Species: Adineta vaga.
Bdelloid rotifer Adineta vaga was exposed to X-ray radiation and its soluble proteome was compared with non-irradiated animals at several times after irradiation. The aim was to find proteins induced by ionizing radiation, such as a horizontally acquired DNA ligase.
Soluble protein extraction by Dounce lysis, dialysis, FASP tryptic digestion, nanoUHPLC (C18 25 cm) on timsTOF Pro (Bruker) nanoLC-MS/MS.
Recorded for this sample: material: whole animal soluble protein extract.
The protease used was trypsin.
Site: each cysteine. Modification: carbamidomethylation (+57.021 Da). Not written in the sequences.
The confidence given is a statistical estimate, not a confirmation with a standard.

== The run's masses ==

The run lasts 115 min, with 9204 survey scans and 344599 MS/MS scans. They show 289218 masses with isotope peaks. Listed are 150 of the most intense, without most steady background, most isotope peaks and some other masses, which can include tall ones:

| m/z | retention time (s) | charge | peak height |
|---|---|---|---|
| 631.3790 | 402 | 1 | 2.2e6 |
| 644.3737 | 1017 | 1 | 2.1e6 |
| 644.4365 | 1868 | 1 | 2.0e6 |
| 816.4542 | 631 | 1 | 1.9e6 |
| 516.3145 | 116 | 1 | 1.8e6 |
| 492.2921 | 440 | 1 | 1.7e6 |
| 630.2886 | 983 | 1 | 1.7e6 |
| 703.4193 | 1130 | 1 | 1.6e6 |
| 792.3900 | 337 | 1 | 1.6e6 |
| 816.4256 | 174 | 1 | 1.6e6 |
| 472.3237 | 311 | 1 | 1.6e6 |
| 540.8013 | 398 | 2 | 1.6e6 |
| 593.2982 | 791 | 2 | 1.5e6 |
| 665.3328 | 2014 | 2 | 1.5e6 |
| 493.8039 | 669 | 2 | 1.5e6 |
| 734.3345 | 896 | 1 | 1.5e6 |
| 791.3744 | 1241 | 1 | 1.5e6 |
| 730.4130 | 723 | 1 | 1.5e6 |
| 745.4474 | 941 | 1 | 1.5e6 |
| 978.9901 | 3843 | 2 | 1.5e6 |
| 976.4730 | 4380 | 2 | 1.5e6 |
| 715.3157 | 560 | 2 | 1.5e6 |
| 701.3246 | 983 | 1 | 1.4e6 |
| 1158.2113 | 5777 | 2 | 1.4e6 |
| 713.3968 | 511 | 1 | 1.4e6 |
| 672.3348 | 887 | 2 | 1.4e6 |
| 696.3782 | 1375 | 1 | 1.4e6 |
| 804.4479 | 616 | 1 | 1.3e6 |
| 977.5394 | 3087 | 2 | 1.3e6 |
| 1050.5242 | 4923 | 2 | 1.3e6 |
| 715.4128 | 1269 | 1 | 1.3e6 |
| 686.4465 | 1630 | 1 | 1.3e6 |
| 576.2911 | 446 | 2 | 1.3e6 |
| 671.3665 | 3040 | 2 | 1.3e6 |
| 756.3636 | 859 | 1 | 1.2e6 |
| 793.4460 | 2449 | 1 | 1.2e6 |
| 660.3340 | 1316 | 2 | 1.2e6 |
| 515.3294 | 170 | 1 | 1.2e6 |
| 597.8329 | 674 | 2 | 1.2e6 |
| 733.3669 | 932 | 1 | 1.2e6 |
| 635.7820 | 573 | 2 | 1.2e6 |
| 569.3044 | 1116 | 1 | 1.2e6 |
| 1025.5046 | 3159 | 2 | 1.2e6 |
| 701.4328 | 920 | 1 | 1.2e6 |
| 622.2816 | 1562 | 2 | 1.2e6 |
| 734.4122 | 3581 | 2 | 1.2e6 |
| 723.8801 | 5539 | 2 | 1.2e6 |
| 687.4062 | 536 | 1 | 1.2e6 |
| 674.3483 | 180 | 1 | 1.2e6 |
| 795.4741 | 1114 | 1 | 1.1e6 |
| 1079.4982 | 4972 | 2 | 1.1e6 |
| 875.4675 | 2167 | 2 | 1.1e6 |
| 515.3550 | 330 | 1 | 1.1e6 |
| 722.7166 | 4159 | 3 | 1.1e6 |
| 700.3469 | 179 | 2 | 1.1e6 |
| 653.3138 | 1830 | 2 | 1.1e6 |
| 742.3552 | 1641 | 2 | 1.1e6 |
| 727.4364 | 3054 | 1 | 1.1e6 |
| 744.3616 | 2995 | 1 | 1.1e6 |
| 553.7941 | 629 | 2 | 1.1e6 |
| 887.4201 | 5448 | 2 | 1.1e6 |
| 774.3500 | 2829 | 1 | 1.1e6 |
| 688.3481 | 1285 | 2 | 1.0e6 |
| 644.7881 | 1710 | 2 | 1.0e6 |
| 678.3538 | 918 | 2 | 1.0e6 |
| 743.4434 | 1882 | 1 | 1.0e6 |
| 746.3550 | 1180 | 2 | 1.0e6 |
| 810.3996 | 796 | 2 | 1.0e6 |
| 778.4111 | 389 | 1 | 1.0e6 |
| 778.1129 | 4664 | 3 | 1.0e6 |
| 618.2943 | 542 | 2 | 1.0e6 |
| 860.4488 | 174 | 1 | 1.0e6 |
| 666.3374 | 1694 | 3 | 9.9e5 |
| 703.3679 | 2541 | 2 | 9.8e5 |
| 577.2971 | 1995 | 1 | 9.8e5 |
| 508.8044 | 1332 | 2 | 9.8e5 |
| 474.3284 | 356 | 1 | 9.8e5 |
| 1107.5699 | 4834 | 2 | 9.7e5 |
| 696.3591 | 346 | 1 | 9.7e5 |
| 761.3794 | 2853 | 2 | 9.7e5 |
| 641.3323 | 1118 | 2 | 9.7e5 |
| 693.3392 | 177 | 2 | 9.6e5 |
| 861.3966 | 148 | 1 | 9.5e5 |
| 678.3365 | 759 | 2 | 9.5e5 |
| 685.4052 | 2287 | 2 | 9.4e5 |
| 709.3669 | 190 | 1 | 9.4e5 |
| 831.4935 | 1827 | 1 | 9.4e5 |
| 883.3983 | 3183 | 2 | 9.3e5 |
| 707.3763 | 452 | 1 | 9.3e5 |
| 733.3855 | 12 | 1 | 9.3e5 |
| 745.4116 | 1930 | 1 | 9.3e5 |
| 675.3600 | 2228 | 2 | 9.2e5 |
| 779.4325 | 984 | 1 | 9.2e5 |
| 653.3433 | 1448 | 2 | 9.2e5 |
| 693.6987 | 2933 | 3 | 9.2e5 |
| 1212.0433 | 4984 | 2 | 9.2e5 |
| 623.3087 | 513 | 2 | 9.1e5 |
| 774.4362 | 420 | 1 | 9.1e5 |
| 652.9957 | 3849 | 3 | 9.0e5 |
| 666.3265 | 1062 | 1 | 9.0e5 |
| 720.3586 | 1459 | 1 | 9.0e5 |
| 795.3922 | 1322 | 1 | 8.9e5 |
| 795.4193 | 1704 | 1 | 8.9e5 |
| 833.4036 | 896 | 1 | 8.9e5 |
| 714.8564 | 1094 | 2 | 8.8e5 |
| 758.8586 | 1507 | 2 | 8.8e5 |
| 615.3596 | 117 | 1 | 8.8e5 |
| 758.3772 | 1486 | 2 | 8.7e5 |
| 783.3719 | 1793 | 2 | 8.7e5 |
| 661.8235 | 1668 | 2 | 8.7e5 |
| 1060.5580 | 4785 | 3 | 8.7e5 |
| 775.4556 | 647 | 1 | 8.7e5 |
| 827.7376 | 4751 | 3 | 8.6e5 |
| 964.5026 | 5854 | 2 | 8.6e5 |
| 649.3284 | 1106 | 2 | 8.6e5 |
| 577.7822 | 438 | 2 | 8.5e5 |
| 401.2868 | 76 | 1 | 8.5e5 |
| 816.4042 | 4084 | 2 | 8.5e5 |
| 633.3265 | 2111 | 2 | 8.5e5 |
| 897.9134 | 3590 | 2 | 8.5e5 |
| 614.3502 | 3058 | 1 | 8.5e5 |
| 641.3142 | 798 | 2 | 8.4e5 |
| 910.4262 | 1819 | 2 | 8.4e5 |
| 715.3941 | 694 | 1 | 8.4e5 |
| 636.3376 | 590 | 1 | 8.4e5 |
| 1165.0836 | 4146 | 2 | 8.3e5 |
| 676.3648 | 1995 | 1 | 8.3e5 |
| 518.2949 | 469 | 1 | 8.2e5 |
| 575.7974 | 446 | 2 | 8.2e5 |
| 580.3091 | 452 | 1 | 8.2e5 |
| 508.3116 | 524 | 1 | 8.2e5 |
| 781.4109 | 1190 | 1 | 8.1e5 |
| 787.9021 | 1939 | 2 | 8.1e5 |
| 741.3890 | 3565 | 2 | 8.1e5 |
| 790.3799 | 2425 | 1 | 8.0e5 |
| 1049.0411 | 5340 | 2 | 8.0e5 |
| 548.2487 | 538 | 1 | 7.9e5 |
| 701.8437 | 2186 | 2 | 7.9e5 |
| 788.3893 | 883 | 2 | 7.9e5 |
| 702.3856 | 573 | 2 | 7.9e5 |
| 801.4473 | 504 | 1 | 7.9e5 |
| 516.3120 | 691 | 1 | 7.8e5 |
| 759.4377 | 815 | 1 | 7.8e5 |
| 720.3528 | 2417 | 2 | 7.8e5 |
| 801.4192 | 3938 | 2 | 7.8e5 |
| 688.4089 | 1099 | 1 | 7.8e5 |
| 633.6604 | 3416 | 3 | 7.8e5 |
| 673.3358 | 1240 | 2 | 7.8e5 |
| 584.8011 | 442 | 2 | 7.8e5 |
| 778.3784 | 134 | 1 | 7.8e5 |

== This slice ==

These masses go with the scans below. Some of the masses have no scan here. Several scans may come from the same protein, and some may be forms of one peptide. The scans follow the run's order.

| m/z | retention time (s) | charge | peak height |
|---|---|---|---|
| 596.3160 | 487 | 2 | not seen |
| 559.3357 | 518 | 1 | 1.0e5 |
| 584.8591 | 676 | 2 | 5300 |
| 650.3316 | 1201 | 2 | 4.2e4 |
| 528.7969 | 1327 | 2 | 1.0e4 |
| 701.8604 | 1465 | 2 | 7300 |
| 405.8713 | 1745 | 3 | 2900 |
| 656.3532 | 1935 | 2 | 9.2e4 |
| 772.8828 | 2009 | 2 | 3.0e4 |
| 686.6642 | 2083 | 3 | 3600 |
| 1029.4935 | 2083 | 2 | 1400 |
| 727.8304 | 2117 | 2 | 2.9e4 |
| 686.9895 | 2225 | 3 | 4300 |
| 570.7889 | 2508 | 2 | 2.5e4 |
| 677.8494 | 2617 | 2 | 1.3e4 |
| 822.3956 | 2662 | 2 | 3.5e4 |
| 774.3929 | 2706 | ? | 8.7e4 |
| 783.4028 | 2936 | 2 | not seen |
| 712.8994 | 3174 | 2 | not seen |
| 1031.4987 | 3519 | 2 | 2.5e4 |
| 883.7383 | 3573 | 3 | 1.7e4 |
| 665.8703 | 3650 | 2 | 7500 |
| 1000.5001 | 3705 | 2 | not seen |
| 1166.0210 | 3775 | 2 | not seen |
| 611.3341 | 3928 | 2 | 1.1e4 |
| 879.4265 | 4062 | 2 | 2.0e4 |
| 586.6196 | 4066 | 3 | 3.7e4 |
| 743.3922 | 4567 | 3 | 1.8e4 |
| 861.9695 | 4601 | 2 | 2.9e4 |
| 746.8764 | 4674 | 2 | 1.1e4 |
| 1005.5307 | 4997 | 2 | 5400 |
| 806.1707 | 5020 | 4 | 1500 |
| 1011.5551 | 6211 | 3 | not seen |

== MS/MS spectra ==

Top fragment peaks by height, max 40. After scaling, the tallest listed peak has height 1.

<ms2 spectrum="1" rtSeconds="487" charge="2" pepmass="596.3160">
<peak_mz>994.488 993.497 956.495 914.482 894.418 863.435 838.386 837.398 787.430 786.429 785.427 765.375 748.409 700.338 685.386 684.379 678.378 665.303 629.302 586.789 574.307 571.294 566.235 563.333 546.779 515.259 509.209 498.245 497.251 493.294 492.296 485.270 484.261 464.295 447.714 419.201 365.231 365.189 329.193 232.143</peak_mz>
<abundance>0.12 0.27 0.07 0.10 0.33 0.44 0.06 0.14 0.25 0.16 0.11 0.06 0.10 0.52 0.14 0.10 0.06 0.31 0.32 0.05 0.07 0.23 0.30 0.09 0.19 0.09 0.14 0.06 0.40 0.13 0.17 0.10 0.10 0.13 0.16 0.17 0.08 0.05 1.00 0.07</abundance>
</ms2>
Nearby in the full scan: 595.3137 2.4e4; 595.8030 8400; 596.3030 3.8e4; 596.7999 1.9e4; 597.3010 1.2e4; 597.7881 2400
Explained peaks:
232.14  y2
329.19  y3
515.26  y5
629.30  y6
700.34  y7
837.40  y8
419.20  y8^2+
894.42  y9
447.71  y9^2+
993.50  y10
497.25  y10^2+
546.78  y11^2+
492.30  b5
563.33  b6
748.41  b8
863.44  b9
Possible identities: {"VVVGHANADPGR": 0.99}
Protein: Calponin-homology (CH) domain-containing protein (VCS650_LOCUS28019, A0A814ZGT8, Adineta steineri)

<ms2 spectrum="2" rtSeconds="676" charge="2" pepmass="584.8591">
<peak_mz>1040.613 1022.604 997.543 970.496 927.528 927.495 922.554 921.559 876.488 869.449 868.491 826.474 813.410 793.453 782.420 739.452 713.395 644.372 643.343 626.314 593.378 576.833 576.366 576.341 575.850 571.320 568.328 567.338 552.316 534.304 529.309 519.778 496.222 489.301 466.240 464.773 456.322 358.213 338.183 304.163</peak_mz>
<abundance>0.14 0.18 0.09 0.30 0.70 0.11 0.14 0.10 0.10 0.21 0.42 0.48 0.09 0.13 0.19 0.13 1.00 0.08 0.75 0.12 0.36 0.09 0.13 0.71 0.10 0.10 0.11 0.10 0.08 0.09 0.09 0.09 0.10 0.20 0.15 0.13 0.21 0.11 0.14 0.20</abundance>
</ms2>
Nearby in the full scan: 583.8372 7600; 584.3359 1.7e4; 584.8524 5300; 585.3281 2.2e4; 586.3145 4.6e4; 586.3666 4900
Explained peaks:
489.30  y4
576.34  y5
713.40  y6
826.47  y7
927.53  y8
1040.61  y9
456.32  b4
593.38  b5
921.56  b8
1022.60  b9
358.21  y3-H2O
575.85  parent-H2O^2+
338.18  internal IHS
466.24  internal HSLQ
Possible identities: {"KLTIHSLQTK": 0.99}
Protein: Calponin-homology (CH) domain-containing protein (VCS650_LOCUS28019, A0A814ZGT8, Adineta steineri)

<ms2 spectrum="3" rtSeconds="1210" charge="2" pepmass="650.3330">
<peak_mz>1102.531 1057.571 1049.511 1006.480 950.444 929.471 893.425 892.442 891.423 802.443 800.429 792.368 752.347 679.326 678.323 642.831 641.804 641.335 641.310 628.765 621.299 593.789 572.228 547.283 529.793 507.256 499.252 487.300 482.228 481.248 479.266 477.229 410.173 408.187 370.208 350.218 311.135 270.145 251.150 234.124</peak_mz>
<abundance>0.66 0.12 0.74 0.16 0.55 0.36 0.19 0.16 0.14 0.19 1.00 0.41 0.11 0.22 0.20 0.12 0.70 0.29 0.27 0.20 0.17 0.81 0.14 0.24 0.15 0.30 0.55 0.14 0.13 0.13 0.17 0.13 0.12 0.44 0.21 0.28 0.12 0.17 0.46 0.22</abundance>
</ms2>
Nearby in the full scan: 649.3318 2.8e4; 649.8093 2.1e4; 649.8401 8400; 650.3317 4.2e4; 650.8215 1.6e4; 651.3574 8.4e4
Explained peaks:
477.23  y5
893.43  y9
950.44  y10
1049.51  y11
593.79  y12^2+
251.15  b2
350.22  b3
Possible identities: {"IHVGSSEIGDASK": 0.90}
Protein: Calponin-homology (CH) domain-containing protein (VCS650_LOCUS28019, A0A814ZGT8, Adineta steineri)

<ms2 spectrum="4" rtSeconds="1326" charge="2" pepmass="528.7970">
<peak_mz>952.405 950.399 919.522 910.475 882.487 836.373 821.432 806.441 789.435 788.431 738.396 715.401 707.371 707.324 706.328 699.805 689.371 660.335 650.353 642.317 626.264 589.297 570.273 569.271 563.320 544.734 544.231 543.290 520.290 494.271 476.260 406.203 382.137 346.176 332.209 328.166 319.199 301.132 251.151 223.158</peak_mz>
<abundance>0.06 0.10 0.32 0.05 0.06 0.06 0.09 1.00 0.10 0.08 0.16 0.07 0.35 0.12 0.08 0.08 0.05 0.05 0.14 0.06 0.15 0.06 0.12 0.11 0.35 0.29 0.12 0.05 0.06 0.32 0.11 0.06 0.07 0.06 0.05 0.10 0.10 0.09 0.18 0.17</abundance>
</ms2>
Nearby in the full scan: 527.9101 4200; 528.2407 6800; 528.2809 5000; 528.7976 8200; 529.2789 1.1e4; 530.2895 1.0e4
Explained peaks:
319.20  y3
563.32  y5
650.35  y6
707.37  y7
806.44  y8
919.52  y9
251.15  b2
494.27  b5
738.40  b7
910.48  b9
689.37  y7-H2O
788.43  y8-H2O
332.21  b3-H2O
476.26  b5-H2O
821.43  b8-H2O
223.16  a2
882.49  a9
520.29  parent-NH3^2+
328.17  internal PFT-H2O
346.18  internal PFT
Possible identities: {"HIVGSPFTAK": 0.99}
Protein: Calponin-homology (CH) domain-containing protein (VCS650_LOCUS28019, A0A814ZGT8, Adineta steineri)
Probable second peptide in the scan: ALFYHDEHYGSSR/3 at m/z 527.91, with y4 406.20, y5 569.27, y6 706.33, y8 950.40

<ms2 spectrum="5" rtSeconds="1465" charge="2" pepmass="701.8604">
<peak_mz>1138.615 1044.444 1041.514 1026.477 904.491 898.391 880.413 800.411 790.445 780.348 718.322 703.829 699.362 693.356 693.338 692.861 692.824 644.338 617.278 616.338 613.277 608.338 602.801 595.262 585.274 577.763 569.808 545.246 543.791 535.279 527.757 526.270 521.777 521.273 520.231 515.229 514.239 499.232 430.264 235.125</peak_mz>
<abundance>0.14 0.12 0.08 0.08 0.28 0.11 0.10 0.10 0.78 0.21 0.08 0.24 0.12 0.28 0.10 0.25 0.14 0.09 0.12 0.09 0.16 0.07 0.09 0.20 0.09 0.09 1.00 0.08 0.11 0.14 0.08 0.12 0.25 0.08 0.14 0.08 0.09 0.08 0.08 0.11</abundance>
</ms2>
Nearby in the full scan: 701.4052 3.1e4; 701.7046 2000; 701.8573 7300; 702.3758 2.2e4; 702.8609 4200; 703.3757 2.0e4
Explained peaks:
790.45  y7
904.49  y8
521.27  y9^2+
1138.62  y10
569.81  y10^2+
499.23  b4
613.28  b5
1044.44  b9
595.26  b5-H2O
692.86  parent-H2O^2+
693.34  parent-NH3^2+
617.28  internal PHNPGN
644.34  internal PGNYVI
693.36  parent-H2O^2+ 13C
Possible identities: {"YTPHNPGNYVIK": 0.90}
Protein: Calponin-homology (CH) domain-containing protein (VCS650_LOCUS28019, A0A814ZGT8, Adineta steineri)

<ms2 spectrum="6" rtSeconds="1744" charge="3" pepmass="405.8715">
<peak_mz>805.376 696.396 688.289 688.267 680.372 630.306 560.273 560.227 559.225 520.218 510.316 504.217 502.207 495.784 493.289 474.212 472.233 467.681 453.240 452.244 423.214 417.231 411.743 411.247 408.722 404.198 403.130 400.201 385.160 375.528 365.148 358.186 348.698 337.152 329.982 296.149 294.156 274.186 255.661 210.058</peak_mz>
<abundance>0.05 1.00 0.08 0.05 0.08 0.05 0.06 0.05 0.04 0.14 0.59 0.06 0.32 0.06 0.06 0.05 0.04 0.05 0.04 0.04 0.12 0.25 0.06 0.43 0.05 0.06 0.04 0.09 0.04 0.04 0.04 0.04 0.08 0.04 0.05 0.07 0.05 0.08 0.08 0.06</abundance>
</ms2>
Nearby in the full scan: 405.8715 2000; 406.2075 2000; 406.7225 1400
Explained peaks:
274.19  y2
411.25  y3
510.32  y4
255.66  y4^2+
696.40  y5
348.70  y5^2+
417.23  y6^2+
520.22  b5
805.38  b7
493.29  y4-NH3
408.72  y6-NH3^2+
365.15  b4-H2O
502.21  b5-H2O
688.29  b6-H2O
400.20  parent-NH3^3+
294.16  internal GVH
423.21  internal VHW
560.27  internal HWVH
Possible identities: {"EN[Ammonia-loss]GVHWVHVR": 0.70}
Protein: Calponin-homology (CH) domain-containing protein (VCS650_LOCUS28019, A0A814ZGT8, Adineta steineri), if the peptide is right

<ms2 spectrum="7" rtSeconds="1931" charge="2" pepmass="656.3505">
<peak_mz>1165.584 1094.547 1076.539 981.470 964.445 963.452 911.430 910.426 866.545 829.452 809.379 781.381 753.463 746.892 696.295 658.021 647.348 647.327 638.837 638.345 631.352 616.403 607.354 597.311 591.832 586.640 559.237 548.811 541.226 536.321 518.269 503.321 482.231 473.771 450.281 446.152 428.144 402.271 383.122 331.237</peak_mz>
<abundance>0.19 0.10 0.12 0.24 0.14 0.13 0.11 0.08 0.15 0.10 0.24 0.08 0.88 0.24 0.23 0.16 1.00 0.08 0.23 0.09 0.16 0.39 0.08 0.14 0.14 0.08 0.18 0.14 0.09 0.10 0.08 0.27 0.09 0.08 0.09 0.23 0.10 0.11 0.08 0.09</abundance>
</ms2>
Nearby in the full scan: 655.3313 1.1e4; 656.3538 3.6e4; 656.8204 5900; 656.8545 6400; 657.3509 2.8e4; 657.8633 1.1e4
Explained peaks:
331.24  y3
402.27  y4
503.32  y5
616.40  y6
753.46  y7
866.55  y8
591.83  y11^2+
446.15  b4
559.24  b5
696.30  b6
809.38  b7
910.43  b8
981.47  b9
1094.55  b10
1165.58  b11
428.14  b4-H2O
541.23  b5-H2O
963.45  b9-H2O
964.45  b9-NH3
482.23  b9-H2O^2+
1076.54  b10-H2O
781.38  a7
647.35  parent-H2O^2+
Possible identities: {"ESDNIHITALAK": 0.99}
Protein: Ubiquitin thioesterase (EDS130_LOCUS12279, A0A815NI06, Adineta ricciae)

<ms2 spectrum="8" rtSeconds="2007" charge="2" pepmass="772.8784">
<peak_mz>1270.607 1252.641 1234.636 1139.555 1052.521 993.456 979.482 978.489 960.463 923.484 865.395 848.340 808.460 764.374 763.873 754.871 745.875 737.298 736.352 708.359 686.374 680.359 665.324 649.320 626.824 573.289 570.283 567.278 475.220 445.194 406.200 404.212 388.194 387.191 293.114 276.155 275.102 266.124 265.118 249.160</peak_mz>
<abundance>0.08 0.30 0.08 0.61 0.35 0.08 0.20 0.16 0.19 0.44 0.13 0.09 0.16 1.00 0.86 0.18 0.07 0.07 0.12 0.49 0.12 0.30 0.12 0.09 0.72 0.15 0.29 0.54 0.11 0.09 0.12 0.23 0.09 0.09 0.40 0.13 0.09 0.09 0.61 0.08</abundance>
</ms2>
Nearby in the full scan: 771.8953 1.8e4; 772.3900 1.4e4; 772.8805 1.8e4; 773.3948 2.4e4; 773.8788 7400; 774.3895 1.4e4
Explained peaks: -
Possible identities: no confident match

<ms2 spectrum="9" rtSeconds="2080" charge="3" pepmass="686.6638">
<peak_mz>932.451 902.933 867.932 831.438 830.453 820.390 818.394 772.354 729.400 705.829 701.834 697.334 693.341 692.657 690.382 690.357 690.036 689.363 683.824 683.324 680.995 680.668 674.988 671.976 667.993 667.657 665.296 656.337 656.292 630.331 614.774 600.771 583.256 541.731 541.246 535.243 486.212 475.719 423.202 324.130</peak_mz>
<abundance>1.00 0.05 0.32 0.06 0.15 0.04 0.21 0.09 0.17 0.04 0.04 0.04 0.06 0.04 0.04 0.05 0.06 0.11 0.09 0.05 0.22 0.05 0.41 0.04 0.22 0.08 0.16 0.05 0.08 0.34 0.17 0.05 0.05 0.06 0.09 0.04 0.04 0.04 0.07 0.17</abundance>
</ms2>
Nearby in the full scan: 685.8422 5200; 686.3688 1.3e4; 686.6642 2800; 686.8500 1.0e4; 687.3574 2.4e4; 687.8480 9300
Explained peaks:
630.33  y6
729.40  y7
830.45  y8
683.32  y12^2+
818.39  y14^2+
867.93  y15^2+
932.45  y16^2+
667.66  y17^3+
324.13  b3
423.20  b4
693.34  b6
475.72  b8^2+
541.25  b9^2+
614.77  b10^2+
665.30  b11^2+
656.29  b11-H2O^2+
705.83  b12-H2O^2+
680.67  parent-H2O^3+
681.00  parent-NH3^3+
Possible identities: {"GHEVNRPCMFTVNVNGAR": 0.99}
Protein: Calponin-homology (CH) domain-containing protein (VCS650_LOCUS28019, A0A814ZGT8, Adineta steineri)

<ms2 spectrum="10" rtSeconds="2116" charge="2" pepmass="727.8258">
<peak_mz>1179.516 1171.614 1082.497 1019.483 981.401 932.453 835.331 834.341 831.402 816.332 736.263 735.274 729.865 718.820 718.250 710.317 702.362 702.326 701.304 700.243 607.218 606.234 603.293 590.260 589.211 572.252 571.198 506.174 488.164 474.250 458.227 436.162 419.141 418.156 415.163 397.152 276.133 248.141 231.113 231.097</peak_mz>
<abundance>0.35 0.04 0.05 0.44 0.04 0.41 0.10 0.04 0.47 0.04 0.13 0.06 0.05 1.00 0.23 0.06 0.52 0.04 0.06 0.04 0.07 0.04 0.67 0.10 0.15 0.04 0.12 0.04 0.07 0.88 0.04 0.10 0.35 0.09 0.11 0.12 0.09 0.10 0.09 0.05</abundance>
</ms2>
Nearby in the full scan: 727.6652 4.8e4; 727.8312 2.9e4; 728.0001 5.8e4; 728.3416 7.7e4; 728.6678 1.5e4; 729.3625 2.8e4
Explained peaks:
474.25  y4
603.29  y5
702.36  y6
831.40  y7
932.45  y8
1019.48  y9
1179.52  y10
590.26  y10^2+
276.13  b2
436.16  b3
981.40  b8
418.16  b3-H2O
419.14  b3-NH3
506.17  b4-NH3
606.23  b5-H2O
607.22  b5-NH3
735.27  b6-H2O
736.26  b6-NH3
834.34  b7-H2O
835.33  b7-NH3
248.14  a2
718.82  parent-H2O^2+
231.10  internal TE
415.16  internal EPMG
Possible identities: {"QFCSTEVEPMGR[Methyl]": 0.85}
Protein: Ubiquitin thioesterase (EDS130_LOCUS12279, A0A815NI06, Adineta ricciae)

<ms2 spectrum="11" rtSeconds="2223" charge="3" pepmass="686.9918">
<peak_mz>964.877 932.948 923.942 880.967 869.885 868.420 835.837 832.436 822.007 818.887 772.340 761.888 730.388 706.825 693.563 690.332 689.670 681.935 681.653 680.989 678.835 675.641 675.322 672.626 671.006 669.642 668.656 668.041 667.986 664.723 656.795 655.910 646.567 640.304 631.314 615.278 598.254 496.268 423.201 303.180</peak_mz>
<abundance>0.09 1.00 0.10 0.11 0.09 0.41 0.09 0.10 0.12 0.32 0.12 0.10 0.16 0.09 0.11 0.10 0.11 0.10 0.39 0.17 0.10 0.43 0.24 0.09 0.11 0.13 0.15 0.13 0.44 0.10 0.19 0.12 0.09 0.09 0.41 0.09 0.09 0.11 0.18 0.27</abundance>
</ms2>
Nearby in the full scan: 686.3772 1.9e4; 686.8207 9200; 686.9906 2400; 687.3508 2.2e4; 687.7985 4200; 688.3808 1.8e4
Against scan 9, this peptide measures about 0.98 Da heavier. Recurring here: scan 9's b4. Shifted by that mass, divided by the ion's charge: scan 9's y6 to 631.31, y7 to 730.39, y14^2+ to 818.89, y15^2+ to 868.42, y16^2+ to 932.95.
Explained peaks:
303.18  y3
631.31  y6
730.39  y7
818.89  y14^2+
868.42  y15^2+
932.95  y16^2+
667.99  y17^3+
423.20  b4
923.94  y16-H2O^2+
656.80  b11-NH3^2+
869.89  b15-H2O^2+
680.99  parent-H2O^3+
Possible identities: {"GHEVNRPCMFTVNVN[Deamidated]GAR": 0.80, "GHEVNRPCMFTVN[Deamidated]VNGAR": 0.10}
Protein: Calponin-homology (CH) domain-containing protein (VCS650_LOCUS28019, A0A814ZGT8, Adineta steineri)

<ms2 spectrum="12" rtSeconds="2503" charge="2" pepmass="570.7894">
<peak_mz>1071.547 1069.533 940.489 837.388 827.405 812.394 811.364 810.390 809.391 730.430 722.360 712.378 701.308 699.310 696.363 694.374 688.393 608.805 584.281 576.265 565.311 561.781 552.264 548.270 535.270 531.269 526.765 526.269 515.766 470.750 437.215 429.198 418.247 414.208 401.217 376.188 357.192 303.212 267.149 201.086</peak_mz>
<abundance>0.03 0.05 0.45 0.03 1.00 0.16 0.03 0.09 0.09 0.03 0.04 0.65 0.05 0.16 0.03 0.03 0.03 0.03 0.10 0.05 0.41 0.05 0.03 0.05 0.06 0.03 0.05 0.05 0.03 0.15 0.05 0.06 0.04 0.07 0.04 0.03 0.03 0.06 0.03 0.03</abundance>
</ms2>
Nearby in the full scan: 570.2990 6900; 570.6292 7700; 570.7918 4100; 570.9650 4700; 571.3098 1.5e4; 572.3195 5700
Explained peaks:
303.21  y2
418.25  y3
565.31  y4
712.38  y5
827.41  y6
414.21  y6^2+
940.49  y7
470.75  y7^2+
1069.53  y8
535.27  y8^2+
201.09  b2
429.20  b4
576.27  b5
401.22  y3-NH3
694.37  y5-H2O
809.39  y6-H2O
810.39  y6-NH3
526.27  y8-H2O^2+
526.77  y8-NH3^2+
548.27  a5
561.78  parent-H2O^2+
376.19  internal IDF
Possible identities: {"AEIDFFDRK": 0.99}
Protein: Calponin-homology (CH) domain-containing protein (VCS650_LOCUS28019, A0A814ZGT8, Adineta steineri)

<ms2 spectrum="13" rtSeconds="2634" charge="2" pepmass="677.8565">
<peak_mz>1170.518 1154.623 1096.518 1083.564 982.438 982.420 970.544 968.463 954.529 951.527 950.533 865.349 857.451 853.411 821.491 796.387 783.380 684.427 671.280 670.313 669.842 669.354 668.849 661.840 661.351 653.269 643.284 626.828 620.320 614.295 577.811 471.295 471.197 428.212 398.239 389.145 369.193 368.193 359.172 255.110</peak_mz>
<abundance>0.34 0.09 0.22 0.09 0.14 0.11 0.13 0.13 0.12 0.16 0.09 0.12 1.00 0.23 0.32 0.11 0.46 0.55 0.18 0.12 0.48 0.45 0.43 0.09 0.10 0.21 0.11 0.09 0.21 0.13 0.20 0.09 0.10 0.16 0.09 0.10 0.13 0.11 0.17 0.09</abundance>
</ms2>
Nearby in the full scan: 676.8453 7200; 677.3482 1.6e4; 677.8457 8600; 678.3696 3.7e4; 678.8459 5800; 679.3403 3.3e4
Explained peaks:
684.43  y6
821.49  y7
950.53  y8
1154.62  y10
577.81  y10^2+
671.28  b6
982.42  b9
653.27  b6-H2O
865.35  b8-H2O
643.28  a6
668.85  parent-H2O^2+
471.20  internal GFEH
669.35  parent-H2O^2+ 13C
Possible identities: {"EAGFEHPDVLIK": 0.90}
Protein: Calponin-homology (CH) domain-containing protein (VCS650_LOCUS28019, A0A814ZGT8, Adineta steineri)

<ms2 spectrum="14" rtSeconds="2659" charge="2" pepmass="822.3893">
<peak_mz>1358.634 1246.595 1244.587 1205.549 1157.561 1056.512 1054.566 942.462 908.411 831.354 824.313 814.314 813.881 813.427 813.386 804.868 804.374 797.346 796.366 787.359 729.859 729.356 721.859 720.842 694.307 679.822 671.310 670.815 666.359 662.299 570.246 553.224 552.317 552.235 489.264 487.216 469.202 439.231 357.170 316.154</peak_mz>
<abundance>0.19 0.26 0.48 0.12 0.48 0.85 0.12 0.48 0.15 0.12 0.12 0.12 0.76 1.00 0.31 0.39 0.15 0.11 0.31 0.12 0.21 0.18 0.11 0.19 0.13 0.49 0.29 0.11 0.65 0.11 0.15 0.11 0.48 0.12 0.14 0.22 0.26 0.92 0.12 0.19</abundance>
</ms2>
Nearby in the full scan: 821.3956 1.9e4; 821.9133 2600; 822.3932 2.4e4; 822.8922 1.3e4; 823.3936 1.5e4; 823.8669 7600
Explained peaks:
439.23  y3
552.32  y4
666.36  y5
813.43  y6
942.46  y7
1056.51  y8
1157.56  y9
1244.59  y10
1358.63  y11
679.82  y11^2+
729.36  y12^2+
487.22  b5
831.35  b8
1205.55  b11
670.82  y11-H2O^2+
671.31  y11-NH3^2+
720.84  y12-NH3^2+
469.20  b5-H2O
813.39  parent-H2O^2+
813.88  parent-NH3^2+
729.86  y12^2+ 13C
Possible identities: {"GEVNSTNEFNIYTR": 0.99}
Protein: Calponin-homology (CH) domain-containing protein (VCS650_LOCUS28019, A0A814ZGT8, Adineta steineri)

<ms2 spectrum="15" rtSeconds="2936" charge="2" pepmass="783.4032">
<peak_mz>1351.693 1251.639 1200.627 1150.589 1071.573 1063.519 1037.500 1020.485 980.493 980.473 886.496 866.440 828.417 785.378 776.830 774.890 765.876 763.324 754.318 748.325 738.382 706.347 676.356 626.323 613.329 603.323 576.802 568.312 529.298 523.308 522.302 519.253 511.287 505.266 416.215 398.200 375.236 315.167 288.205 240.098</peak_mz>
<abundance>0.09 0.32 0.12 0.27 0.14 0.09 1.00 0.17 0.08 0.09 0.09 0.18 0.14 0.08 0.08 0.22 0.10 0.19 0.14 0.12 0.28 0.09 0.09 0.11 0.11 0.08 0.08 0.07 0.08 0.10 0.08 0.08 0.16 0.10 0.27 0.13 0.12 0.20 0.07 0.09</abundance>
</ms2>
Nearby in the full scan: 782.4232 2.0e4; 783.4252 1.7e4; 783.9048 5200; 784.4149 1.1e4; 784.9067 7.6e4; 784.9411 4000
Explained peaks:
288.21  y2
375.24  y3
522.30  y4
738.38  y6
866.44  y7
980.47  y8
1037.50  y9
519.25  y9^2+
1150.59  y10
1251.64  y11
626.32  y11^2+
315.17  b3
416.22  b4
529.30  b5
828.42  b8
1020.49  y9-NH3
398.20  b4-H2O
511.29  b5-H2O
568.31  b6-H2O
774.89  parent-NH3^2+
Possible identities: {"SQVTLGNQSEFSLR": 0.50, "SQVTIGNQSEFSLR": 0.50}
Protein: Calponin-homology (CH) domain-containing protein (VCS650_LOCUS28019, A0A814ZGT8, Adineta steineri)

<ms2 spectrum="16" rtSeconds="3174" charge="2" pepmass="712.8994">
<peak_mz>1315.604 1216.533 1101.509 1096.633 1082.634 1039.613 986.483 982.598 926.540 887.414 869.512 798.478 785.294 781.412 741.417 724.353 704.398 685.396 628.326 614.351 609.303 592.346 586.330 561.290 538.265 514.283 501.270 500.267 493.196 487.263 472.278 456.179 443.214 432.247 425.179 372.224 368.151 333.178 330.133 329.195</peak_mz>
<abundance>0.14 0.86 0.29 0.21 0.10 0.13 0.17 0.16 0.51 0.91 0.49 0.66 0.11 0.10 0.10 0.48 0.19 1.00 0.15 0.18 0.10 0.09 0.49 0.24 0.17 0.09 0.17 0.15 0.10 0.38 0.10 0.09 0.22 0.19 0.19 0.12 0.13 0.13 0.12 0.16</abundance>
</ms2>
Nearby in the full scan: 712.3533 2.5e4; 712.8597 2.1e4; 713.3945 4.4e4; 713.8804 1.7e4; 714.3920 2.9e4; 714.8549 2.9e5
Explained peaks:
372.22  y4
501.27  y5
614.35  y6
685.40  y7
798.48  y8
869.51  y9
982.60  y10
1039.61  y11
1096.63  y12
368.15  b5-H2O
425.18  b6-H2O
538.27  b7-H2O
609.30  b8-H2O
Possible identities: {"EAGAGGLAIAIEGPAK": 0.90}
Protein: Calponin-homology (CH) domain-containing protein (VCS650_LOCUS28019, A0A814ZGT8, Adineta steineri)
Probable second peptide in the scan: LETGVQIVVGTPGR/2 at m/z 713.41, with y3 329.20, y5 487.26, y6 586.33, b7 741.42, y9 926.54, y11 1082.63

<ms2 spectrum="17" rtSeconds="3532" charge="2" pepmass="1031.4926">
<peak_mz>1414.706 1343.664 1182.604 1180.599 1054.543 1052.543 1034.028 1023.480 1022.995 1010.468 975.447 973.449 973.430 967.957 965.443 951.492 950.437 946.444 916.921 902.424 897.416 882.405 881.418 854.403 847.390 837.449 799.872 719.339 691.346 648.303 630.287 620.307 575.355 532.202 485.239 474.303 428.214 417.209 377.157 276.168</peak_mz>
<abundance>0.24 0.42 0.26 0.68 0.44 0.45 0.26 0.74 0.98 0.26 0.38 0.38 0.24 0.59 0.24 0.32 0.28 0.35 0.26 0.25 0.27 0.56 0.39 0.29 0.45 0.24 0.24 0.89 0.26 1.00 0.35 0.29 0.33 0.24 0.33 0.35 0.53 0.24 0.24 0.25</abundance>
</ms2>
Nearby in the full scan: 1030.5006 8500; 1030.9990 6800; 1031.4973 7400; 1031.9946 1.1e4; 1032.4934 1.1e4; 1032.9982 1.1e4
Explained peaks:
276.17  y2
474.30  y4
575.36  y5
837.45  y7
951.49  y8
1052.54  y9
1180.60  y10
1343.66  y11
1414.71  y12
946.44  y16^2+
428.21  b4
485.24  b5
648.30  b6
719.34  b7
882.41  b8
1010.47  b9
630.29  b6-H2O
620.31  a6
691.35  a7
854.40  a8
1023.00  parent-NH3^2+
Possible identities: {"GLQEGYAYQTNDFTVVTR": 0.80, "GIQEGYAYQTNDFTVVTR": 0.20}
Protein: Calponin-homology (CH) domain-containing protein (VCS650_LOCUS28019, A0A814ZGT8, Adineta steineri)

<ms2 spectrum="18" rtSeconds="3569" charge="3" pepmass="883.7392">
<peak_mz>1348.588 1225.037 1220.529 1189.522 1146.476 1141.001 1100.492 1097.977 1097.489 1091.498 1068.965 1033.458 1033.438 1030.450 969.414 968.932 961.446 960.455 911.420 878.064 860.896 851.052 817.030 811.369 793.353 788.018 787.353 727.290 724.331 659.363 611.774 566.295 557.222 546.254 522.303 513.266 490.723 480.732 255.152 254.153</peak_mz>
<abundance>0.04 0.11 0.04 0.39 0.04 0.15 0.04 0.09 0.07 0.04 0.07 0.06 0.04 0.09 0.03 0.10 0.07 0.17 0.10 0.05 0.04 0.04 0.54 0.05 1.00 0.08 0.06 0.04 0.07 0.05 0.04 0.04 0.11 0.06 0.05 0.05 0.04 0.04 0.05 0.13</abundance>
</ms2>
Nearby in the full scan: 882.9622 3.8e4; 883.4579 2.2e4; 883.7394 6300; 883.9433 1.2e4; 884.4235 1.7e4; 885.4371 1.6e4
Explained peaks:
522.30  y4
659.36  y5
960.46  y8
480.73  y8^2+
1091.50  y9
546.25  y9^2+
1220.53  y10
1348.59  y11
724.33  y12^2+
860.90  y14^2+
911.42  y15^2+
968.93  y16^2+
1033.46  y17^2+
1068.97  y18^2+
1097.49  y19^2+
1141.00  y20^2+
1189.52  y21^2+
793.35  y21^3+
1225.04  y22^2+
817.03  y22^3+
513.27  b6
254.15  b3-H2O
566.30  b7-H2O
878.06  parent-NH3^3+
557.22  internal PSGAED
Possible identities: {"VTAPSGAEDTCIVQEMGDEHYAIR": 0.99}
Protein: Calponin-homology (CH) domain-containing protein (VCS650_LOCUS28019, A0A814ZGT8, Adineta steineri)

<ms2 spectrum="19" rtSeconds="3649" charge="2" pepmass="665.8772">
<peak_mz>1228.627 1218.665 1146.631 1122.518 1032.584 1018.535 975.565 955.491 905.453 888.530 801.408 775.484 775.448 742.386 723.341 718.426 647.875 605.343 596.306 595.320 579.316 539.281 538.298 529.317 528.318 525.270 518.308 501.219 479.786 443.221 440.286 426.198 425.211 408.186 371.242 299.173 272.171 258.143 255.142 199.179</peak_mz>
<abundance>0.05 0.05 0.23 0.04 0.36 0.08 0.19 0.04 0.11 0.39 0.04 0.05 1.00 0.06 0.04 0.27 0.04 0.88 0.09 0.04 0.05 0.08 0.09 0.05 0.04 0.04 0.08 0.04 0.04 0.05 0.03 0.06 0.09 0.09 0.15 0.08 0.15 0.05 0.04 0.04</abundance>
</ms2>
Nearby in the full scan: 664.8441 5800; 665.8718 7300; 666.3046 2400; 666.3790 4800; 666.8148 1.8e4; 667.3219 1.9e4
Explained peaks:
272.17  y2
371.24  y3
518.31  y4
605.34  y5
718.43  y6
775.45  y7
888.53  y8
975.57  y9
1032.58  y10
1146.63  y11
299.17  b3
443.22  b5
255.14  y2-NH3
425.21  b5-H2O
426.20  b5-NH3
538.30  b6-H2O
539.28  b6-NH3
595.32  b7-H2O
596.31  b7-NH3
Possible identities: {"LANGSLGISFVPR": 0.99}
Protein: Calponin-homology (CH) domain-containing protein (VCS650_LOCUS28019, A0A814ZGT8, Adineta steineri)

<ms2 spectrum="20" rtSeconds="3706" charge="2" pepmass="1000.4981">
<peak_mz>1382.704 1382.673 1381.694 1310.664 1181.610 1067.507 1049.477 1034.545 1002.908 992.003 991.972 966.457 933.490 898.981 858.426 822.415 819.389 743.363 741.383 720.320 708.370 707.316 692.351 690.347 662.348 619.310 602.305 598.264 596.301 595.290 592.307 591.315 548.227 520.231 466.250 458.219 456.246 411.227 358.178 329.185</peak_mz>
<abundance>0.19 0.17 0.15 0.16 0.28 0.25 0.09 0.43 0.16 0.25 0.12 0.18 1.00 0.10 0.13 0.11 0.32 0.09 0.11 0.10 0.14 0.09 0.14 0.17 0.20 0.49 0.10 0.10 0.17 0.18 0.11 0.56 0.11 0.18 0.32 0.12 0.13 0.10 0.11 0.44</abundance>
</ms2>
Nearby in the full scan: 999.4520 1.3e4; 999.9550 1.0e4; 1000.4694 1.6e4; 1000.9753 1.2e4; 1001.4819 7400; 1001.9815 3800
Explained peaks:
466.25  y4
595.29  y5
708.37  y6
933.49  y8
1034.55  y9
1181.61  y10
591.32  y10^2+
1310.66  y11
1381.69  y12
822.42  y14^2+
619.31  b6
690.35  b7
819.39  b8
966.46  b9
1067.51  b10
662.35  a7
991.97  parent-NH3^2+
1382.70  y12 13C
Possible identities: {"GEGIYVAEFTPQIEGPHR": 0.99}
Protein: Calponin-homology (CH) domain-containing protein (VCS650_LOCUS28019, A0A814ZGT8, Adineta steineri)

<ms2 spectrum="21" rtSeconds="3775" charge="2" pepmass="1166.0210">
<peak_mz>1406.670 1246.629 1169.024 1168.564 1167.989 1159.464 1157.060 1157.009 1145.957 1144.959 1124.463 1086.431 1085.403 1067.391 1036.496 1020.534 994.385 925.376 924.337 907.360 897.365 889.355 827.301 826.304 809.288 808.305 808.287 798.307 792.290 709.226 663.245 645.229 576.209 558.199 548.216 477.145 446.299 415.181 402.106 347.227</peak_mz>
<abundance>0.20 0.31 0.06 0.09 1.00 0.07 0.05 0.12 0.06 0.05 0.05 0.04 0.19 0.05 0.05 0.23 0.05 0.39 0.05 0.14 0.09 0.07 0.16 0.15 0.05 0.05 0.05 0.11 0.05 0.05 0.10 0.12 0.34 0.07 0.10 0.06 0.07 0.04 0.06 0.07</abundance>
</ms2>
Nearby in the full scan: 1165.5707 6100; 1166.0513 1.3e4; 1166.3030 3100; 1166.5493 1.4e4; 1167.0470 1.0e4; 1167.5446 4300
Explained peaks:
347.23  y3
446.30  y4
1020.53  y9
1246.63  y11
1406.67  y12
1036.50  y18^2+
477.15  b5
576.21  b6
663.25  b7
826.30  b8
925.38  b9
1085.40  b10
402.11  b4-H2O
558.20  b6-H2O
645.23  b7-H2O
808.29  b8-H2O
907.36  b9-H2O
1067.39  b10-H2O
548.22  a6
798.31  a8
1157.01  parent-H2O^2+
809.29  b8-H2O 13C
827.30  b8 13C
Possible identities: {"DGSCGVSYVCPEPGEYQVSIK": 0.99}
Protein: Calponin-homology (CH) domain-containing protein (VCS650_LOCUS28019, A0A814ZGT8, Adineta steineri)

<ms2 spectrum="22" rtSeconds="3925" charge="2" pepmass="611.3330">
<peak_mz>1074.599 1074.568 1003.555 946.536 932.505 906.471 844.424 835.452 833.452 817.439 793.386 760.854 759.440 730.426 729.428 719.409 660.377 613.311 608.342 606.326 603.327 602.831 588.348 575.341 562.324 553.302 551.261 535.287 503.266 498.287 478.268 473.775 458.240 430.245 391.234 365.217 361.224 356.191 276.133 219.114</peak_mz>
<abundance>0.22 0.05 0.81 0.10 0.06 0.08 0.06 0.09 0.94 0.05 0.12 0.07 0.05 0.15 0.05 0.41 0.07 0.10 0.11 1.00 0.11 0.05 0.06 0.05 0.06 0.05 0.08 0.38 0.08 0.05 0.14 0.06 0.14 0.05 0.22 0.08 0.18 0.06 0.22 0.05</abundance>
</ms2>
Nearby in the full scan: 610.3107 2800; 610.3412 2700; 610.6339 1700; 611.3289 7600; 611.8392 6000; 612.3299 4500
Explained peaks:
391.23  y3
478.27  y4
535.29  y5
606.33  y6
719.41  y7
833.45  y8
946.54  y9
473.78  y9^2+
1003.56  y10
1074.60  y11
219.11  b2
276.13  b3
503.27  b5
602.83  parent-NH3^2+
356.19  internal AGIN
Possible identities: {"FAGINIAGSPFK": 0.99}
Protein: Calponin-homology (CH) domain-containing protein (VCS650_LOCUS28019, A0A814ZGT8, Adineta steineri)

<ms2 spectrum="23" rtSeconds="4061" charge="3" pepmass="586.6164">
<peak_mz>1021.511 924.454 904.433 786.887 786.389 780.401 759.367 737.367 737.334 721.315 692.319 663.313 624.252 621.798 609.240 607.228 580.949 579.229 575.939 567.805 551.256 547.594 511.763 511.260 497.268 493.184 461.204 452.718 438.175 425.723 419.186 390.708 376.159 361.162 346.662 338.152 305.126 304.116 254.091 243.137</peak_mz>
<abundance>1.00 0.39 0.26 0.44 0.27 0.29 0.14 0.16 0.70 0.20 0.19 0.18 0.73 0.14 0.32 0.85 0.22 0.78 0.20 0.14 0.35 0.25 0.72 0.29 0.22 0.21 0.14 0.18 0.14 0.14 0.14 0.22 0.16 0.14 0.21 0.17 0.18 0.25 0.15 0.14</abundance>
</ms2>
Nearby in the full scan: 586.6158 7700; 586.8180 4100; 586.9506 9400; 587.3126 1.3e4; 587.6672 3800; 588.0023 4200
Explained peaks:
497.27  y4
780.40  y6
390.71  y6^2+
924.45  y8
1021.51  y9
511.26  y9^2+
567.81  y10^2+
786.39  y14^2+
624.25  b5
737.33  b6
607.23  b5-NH3
304.12  b5-NH3^2+
580.95  parent-NH3^3+
438.18  internal GDQH
786.89  y14^2+ 13C
Possible identities: {"WGDQHIPGSPWHIEV": 0.90}
Protein: Calponin-homology (CH) domain-containing protein (VCS650_LOCUS28019, A0A814ZGT8, Adineta steineri)

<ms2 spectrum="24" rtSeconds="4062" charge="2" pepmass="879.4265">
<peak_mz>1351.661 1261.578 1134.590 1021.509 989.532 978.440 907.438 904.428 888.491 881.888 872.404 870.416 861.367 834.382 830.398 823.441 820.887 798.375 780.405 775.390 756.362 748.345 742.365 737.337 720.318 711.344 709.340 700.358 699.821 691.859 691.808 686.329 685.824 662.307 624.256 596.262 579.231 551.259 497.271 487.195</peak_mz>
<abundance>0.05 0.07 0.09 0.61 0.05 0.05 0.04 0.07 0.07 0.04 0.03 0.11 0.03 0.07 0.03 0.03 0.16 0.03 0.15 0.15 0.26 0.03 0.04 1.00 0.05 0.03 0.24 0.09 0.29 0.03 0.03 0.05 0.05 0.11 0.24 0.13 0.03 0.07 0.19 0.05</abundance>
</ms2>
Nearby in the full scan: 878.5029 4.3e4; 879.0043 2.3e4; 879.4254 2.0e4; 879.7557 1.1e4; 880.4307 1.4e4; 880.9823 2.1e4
Same neutral mass as scan 23, at another charge and at about the same time. Shared peaks include scan 23's b5, b6, y4, y6 and y9.
Explained peaks:
497.27  y4
780.41  y6
1021.51  y9
1134.59  y10
700.36  y12^2+
487.20  b4
624.26  b5
737.34  b6
834.38  b7
978.44  b9
1261.58  b11
699.82  b12^2+
756.36  b13^2+
820.89  b14^2+
720.32  b6-NH3
596.26  a5
709.34  a6
870.42  parent-H2O^2+
662.31  internal PGSPWH
Possible identities: {"WGDQHIPGSPWHIEV": 0.99}
Protein: Calponin-homology (CH) domain-containing protein (VCS650_LOCUS28019, A0A814ZGT8, Adineta steineri)

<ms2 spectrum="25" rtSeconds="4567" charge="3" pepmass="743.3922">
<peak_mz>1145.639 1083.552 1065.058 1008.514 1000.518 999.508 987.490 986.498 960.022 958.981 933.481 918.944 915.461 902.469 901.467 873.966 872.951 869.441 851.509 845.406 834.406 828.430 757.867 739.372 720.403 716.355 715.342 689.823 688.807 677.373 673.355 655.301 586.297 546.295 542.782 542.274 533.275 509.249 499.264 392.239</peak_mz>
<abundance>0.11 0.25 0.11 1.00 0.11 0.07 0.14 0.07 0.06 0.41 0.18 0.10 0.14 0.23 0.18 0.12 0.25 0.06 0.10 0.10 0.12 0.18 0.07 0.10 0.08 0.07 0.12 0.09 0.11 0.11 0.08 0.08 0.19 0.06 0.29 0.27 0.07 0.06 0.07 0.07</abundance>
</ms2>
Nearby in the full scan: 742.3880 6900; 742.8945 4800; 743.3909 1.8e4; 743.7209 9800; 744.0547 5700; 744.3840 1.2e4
Explained peaks:
586.30  y4
715.34  y5
828.43  y6
915.46  y7
986.50  y8
1083.55  y9
542.27  y9^2+
739.37  y13^2+
872.95  y16^2+
901.47  y17^2+
958.98  y18^2+
1008.51  y19^2+
1065.06  y20^2+
1145.64  b12
533.28  y9-H2O^2+
999.51  y19-H2O^2+
Possible identities: {"VIVDGPGIHSGIPASLETYFR": 0.99}
Protein: Calponin-homology (CH) domain-containing protein (VCS650_LOCUS28019, A0A814ZGT8, Adineta steineri)

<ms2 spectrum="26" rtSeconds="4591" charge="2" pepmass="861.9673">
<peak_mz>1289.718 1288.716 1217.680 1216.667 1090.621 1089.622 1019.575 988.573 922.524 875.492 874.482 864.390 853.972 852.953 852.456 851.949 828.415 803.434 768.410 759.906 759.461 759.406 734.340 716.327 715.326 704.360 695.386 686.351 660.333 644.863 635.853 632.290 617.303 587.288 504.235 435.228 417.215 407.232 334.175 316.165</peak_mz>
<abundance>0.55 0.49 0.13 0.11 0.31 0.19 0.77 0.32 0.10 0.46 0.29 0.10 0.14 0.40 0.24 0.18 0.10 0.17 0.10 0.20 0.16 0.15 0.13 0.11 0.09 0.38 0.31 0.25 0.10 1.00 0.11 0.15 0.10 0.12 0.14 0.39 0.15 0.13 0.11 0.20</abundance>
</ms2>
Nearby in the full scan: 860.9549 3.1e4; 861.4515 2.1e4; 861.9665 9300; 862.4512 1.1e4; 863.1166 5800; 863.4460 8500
Explained peaks:
922.52  y8
1019.58  y9
1090.62  y10
1288.72  y12
644.86  y12^2+
695.39  y13^2+
334.18  b3
435.23  b4
704.36  b7
635.85  y12-H2O^2+
759.91  y14-H2O^2+
803.43  y15-H2O^2+
316.17  b3-H2O
417.22  b4-H2O
686.35  b7-H2O
407.23  a4
852.95  parent-H2O^2+
1289.72  y12 13C
Possible identities: {"VSFTPTAPGDYLITIK": 0.90}
Protein: Calponin-homology (CH) domain-containing protein (VCS650_LOCUS28019, A0A814ZGT8, Adineta steineri)

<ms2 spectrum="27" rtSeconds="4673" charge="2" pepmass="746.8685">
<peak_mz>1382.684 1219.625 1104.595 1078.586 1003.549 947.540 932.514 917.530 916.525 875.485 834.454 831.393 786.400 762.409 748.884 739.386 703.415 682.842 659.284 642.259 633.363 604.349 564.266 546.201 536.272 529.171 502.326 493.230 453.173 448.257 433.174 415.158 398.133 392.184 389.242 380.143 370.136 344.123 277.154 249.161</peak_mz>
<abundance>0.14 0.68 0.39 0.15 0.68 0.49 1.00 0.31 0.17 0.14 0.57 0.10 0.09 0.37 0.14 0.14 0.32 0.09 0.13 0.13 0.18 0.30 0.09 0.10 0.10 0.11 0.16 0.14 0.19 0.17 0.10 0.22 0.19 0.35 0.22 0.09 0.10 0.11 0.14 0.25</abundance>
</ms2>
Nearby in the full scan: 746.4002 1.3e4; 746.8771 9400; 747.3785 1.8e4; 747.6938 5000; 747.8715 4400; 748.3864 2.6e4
Explained peaks:
448.26  y4
604.35  y6
703.42  y7
834.45  y8
947.54  y9
1078.59  y10
344.12  b4
415.16  b5
546.20  b6
659.28  b7
398.13  b5-NH3
529.17  b6-NH3
642.26  b7-NH3
Possible identities: {"DGGNAMLMVGVFGPK": 0.99}
Protein: Calponin-homology (CH) domain-containing protein (VCS650_LOCUS28019, A0A814ZGT8, Adineta steineri)

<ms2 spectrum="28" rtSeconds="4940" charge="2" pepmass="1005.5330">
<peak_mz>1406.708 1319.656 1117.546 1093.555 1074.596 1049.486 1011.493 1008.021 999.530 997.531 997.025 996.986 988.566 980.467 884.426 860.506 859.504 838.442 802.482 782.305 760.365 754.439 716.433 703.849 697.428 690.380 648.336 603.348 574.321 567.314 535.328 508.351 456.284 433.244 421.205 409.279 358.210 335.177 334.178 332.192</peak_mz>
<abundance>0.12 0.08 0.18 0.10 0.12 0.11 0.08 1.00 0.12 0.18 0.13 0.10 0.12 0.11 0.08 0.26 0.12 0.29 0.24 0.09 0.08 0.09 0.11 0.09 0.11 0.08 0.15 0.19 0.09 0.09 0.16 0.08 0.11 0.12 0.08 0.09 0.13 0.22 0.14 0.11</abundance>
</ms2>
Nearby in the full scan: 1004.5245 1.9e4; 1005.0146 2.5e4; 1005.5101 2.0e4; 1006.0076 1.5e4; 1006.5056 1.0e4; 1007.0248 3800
Explained peaks:
980.47  y8
1093.56  y9
456.28  b4
697.43  b6
754.44  b7
567.31  b5-NH3
997.03  parent-NH3^2+
997.53  parent-NH3^2+ 13C
Possible identities: {"DKLVQLGYLDFTVEDVR": 0.90}
Protein: Ubiquitin thioesterase (EDS130_LOCUS12279, A0A815NI06, Adineta ricciae)

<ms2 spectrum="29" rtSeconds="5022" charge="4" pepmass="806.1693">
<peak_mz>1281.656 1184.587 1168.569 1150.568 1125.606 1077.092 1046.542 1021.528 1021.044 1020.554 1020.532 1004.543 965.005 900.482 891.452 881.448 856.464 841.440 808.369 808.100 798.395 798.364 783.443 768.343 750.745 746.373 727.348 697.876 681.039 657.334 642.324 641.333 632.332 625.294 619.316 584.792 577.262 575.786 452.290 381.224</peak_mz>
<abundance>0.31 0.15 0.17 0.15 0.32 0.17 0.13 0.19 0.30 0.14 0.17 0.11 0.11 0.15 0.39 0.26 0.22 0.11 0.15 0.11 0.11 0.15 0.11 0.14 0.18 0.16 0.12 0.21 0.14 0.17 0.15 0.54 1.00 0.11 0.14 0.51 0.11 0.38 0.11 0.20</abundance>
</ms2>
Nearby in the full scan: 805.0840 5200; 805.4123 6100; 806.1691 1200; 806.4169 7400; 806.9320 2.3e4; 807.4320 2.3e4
Explained peaks:
381.22  y3
657.33  y5
891.45  y7
1004.54  y8
856.46  y14^2+
1020.55  y17^2+
1077.09  y18^2+
1125.61  y19^2+
750.75  y19^3+
642.32  b5
1281.66  y22-H2O^2+
625.29  b5-NH3
452.29  internal QPIL
Possible identities: {"IDINWSDQPILQSPFHVQVLPHFEPHK": 0.90}
Protein: Calponin-homology (CH) domain-containing protein (VCS650_LOCUS28019, A0A814ZGT8, Adineta steineri)

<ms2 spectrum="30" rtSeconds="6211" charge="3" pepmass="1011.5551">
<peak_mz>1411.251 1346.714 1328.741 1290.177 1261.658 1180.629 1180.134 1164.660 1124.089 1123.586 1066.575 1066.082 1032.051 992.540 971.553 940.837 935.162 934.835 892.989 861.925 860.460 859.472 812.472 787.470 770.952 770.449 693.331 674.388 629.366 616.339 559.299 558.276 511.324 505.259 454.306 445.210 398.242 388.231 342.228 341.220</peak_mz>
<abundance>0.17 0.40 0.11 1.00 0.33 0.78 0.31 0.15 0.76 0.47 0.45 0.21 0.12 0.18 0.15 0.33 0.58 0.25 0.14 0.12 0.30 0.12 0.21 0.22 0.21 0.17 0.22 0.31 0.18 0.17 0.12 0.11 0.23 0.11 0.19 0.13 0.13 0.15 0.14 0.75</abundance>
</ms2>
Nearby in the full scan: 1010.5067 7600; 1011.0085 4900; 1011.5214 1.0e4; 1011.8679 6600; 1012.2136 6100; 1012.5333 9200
Explained peaks:
971.55  y8
770.45  y13^2+
992.54  y17^2+
1066.08  y18^2+
1123.59  y19^2+
1180.13  y20^2+
1261.66  y21^2+
1290.18  y22^2+
1346.71  y23^2+
940.84  y24^3+
341.22  b3
454.31  b4
511.32  b5
674.39  b6
787.47  b7
398.24  internal VQLG
770.95  y13^2+ 13C
1066.58  y18^2+ 13C
1124.09  y19^2+ 13C
1180.63  y20^2+ 13C
Possible identities: {"LVQLGYLDFTVEDVRDVVVEIIDNLR": 0.90}
Protein: a variant or close relative of Ubiquitin thioesterase (EDS130_LOCUS12279, A0A815NI06, Adineta ricciae)

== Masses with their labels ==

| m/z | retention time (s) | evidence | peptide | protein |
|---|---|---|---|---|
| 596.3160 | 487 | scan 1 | VVVGHANADPGR | Calponin-homology (CH) domain-containing protein (A0A814ZGT8) |
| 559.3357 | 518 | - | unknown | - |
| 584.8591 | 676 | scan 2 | KLTIHSLQTK | Calponin-homology (CH) domain-containing protein (A0A814ZGT8) |
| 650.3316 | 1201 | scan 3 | IHVGSSEIGDASK | Calponin-homology (CH) domain-containing protein (A0A814ZGT8) |
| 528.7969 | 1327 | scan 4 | HIVGSPFTAK | Calponin-homology (CH) domain-containing protein (A0A814ZGT8) |
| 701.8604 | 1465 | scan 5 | YTPHNPGNYVIK | Calponin-homology (CH) domain-containing protein (A0A814ZGT8) |
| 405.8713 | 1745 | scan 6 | EN[Ammonia-loss]GVHWVHVR (uncertain) | Calponin-homology (CH) domain-containing protein (A0A814ZGT8), if the peptide is right |
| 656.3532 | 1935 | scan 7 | ESDNIHITALAK | Ubiquitin thioesterase (A0A815NI06) |
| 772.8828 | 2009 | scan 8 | unknown | - |
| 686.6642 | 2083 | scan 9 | GHEVNRPCMFTVNVNGAR | Calponin-homology (CH) domain-containing protein (A0A814ZGT8) |
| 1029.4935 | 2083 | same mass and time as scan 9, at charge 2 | GHEVNRPCMFTVNVNGAR | Calponin-homology (CH) domain-containing protein (A0A814ZGT8) |
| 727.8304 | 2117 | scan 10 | QFCSTEVEPMGR[Methyl] | Ubiquitin thioesterase (A0A815NI06) |
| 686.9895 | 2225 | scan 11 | GHEVNRPCMFTVNVN[Deamidated]GAR (site uncertain) | Calponin-homology (CH) domain-containing protein (A0A814ZGT8) |
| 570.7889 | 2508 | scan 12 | AEIDFFDRK | Calponin-homology (CH) domain-containing protein (A0A814ZGT8) |
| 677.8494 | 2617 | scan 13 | EAGFEHPDVLIK | Calponin-homology (CH) domain-containing protein (A0A814ZGT8) |
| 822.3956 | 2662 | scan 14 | GEVNSTNEFNIYTR | Calponin-homology (CH) domain-containing protein (A0A814ZGT8) |
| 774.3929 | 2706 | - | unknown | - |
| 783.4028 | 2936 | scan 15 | SQVTLGNQSEFSLR (I or L uncertain) | Calponin-homology (CH) domain-containing protein (A0A814ZGT8) |
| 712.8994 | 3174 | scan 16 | EAGAGGLAIAIEGPAK | Calponin-homology (CH) domain-containing protein (A0A814ZGT8) |
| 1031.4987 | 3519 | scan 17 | GLQEGYAYQTNDFTVVTR (I or L uncertain) | Calponin-homology (CH) domain-containing protein (A0A814ZGT8) |
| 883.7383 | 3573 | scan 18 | VTAPSGAEDTCIVQEMGDEHYAIR | Calponin-homology (CH) domain-containing protein (A0A814ZGT8) |
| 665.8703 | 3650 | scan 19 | LANGSLGISFVPR | Calponin-homology (CH) domain-containing protein (A0A814ZGT8) |
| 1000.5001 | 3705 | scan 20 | GEGIYVAEFTPQIEGPHR | Calponin-homology (CH) domain-containing protein (A0A814ZGT8) |
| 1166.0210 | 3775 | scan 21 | DGSCGVSYVCPEPGEYQVSIK | Calponin-homology (CH) domain-containing protein (A0A814ZGT8) |
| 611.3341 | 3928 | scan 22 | FAGINIAGSPFK | Calponin-homology (CH) domain-containing protein (A0A814ZGT8) |
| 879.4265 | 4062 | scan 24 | WGDQHIPGSPWHIEV | Calponin-homology (CH) domain-containing protein (A0A814ZGT8) |
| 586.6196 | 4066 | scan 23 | WGDQHIPGSPWHIEV | Calponin-homology (CH) domain-containing protein (A0A814ZGT8) |
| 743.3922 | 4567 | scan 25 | VIVDGPGIHSGIPASLETYFR | Calponin-homology (CH) domain-containing protein (A0A814ZGT8) |
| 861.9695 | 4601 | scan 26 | VSFTPTAPGDYLITIK | Calponin-homology (CH) domain-containing protein (A0A814ZGT8) |
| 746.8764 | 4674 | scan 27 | DGGNAMLMVGVFGPK | Calponin-homology (CH) domain-containing protein (A0A814ZGT8) |
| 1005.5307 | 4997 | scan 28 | DKLVQLGYLDFTVEDVR | Ubiquitin thioesterase (A0A815NI06) |
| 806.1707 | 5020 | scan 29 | IDINWSDQPILQSPFHVQVLPHFEPHK | Calponin-homology (CH) domain-containing protein (A0A814ZGT8) |
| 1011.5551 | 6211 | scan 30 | LVQLGYLDFTVEDVRDVVVEIIDNLR | a variant or close relative of Ubiquitin thioesterase (A0A815NI06) |

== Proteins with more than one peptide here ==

- Scans 1, 2, 3, 4, 5, 9, 11, 12, 13, 14, 15, 16, 17, 18, 19, 20, 21, 22, 23, 24, 25, 26, 27 and 29: 22 peptides of Calponin-homology (CH) domain-containing protein (VCS650_LOCUS28019, A0A814ZGT8, Adineta steineri). These scans cover residues 1318-1383, 1388-1399, 1518-1529, 1726-1735, 1749-1762, 1790-1802, 1825-1837, 1844-1861, 2209-2268, 2292-2319, 2326-2349, 2376-2387, 2441-2468, 2550-2564 and 2598-2612 of its 2613 residues. Scan 6 may belong here too.
- Scans 7, 10, 28 and 30: 4 peptides of Ubiquitin thioesterase (EDS130_LOCUS12279, A0A815NI06, Adineta ricciae) or of its close relatives.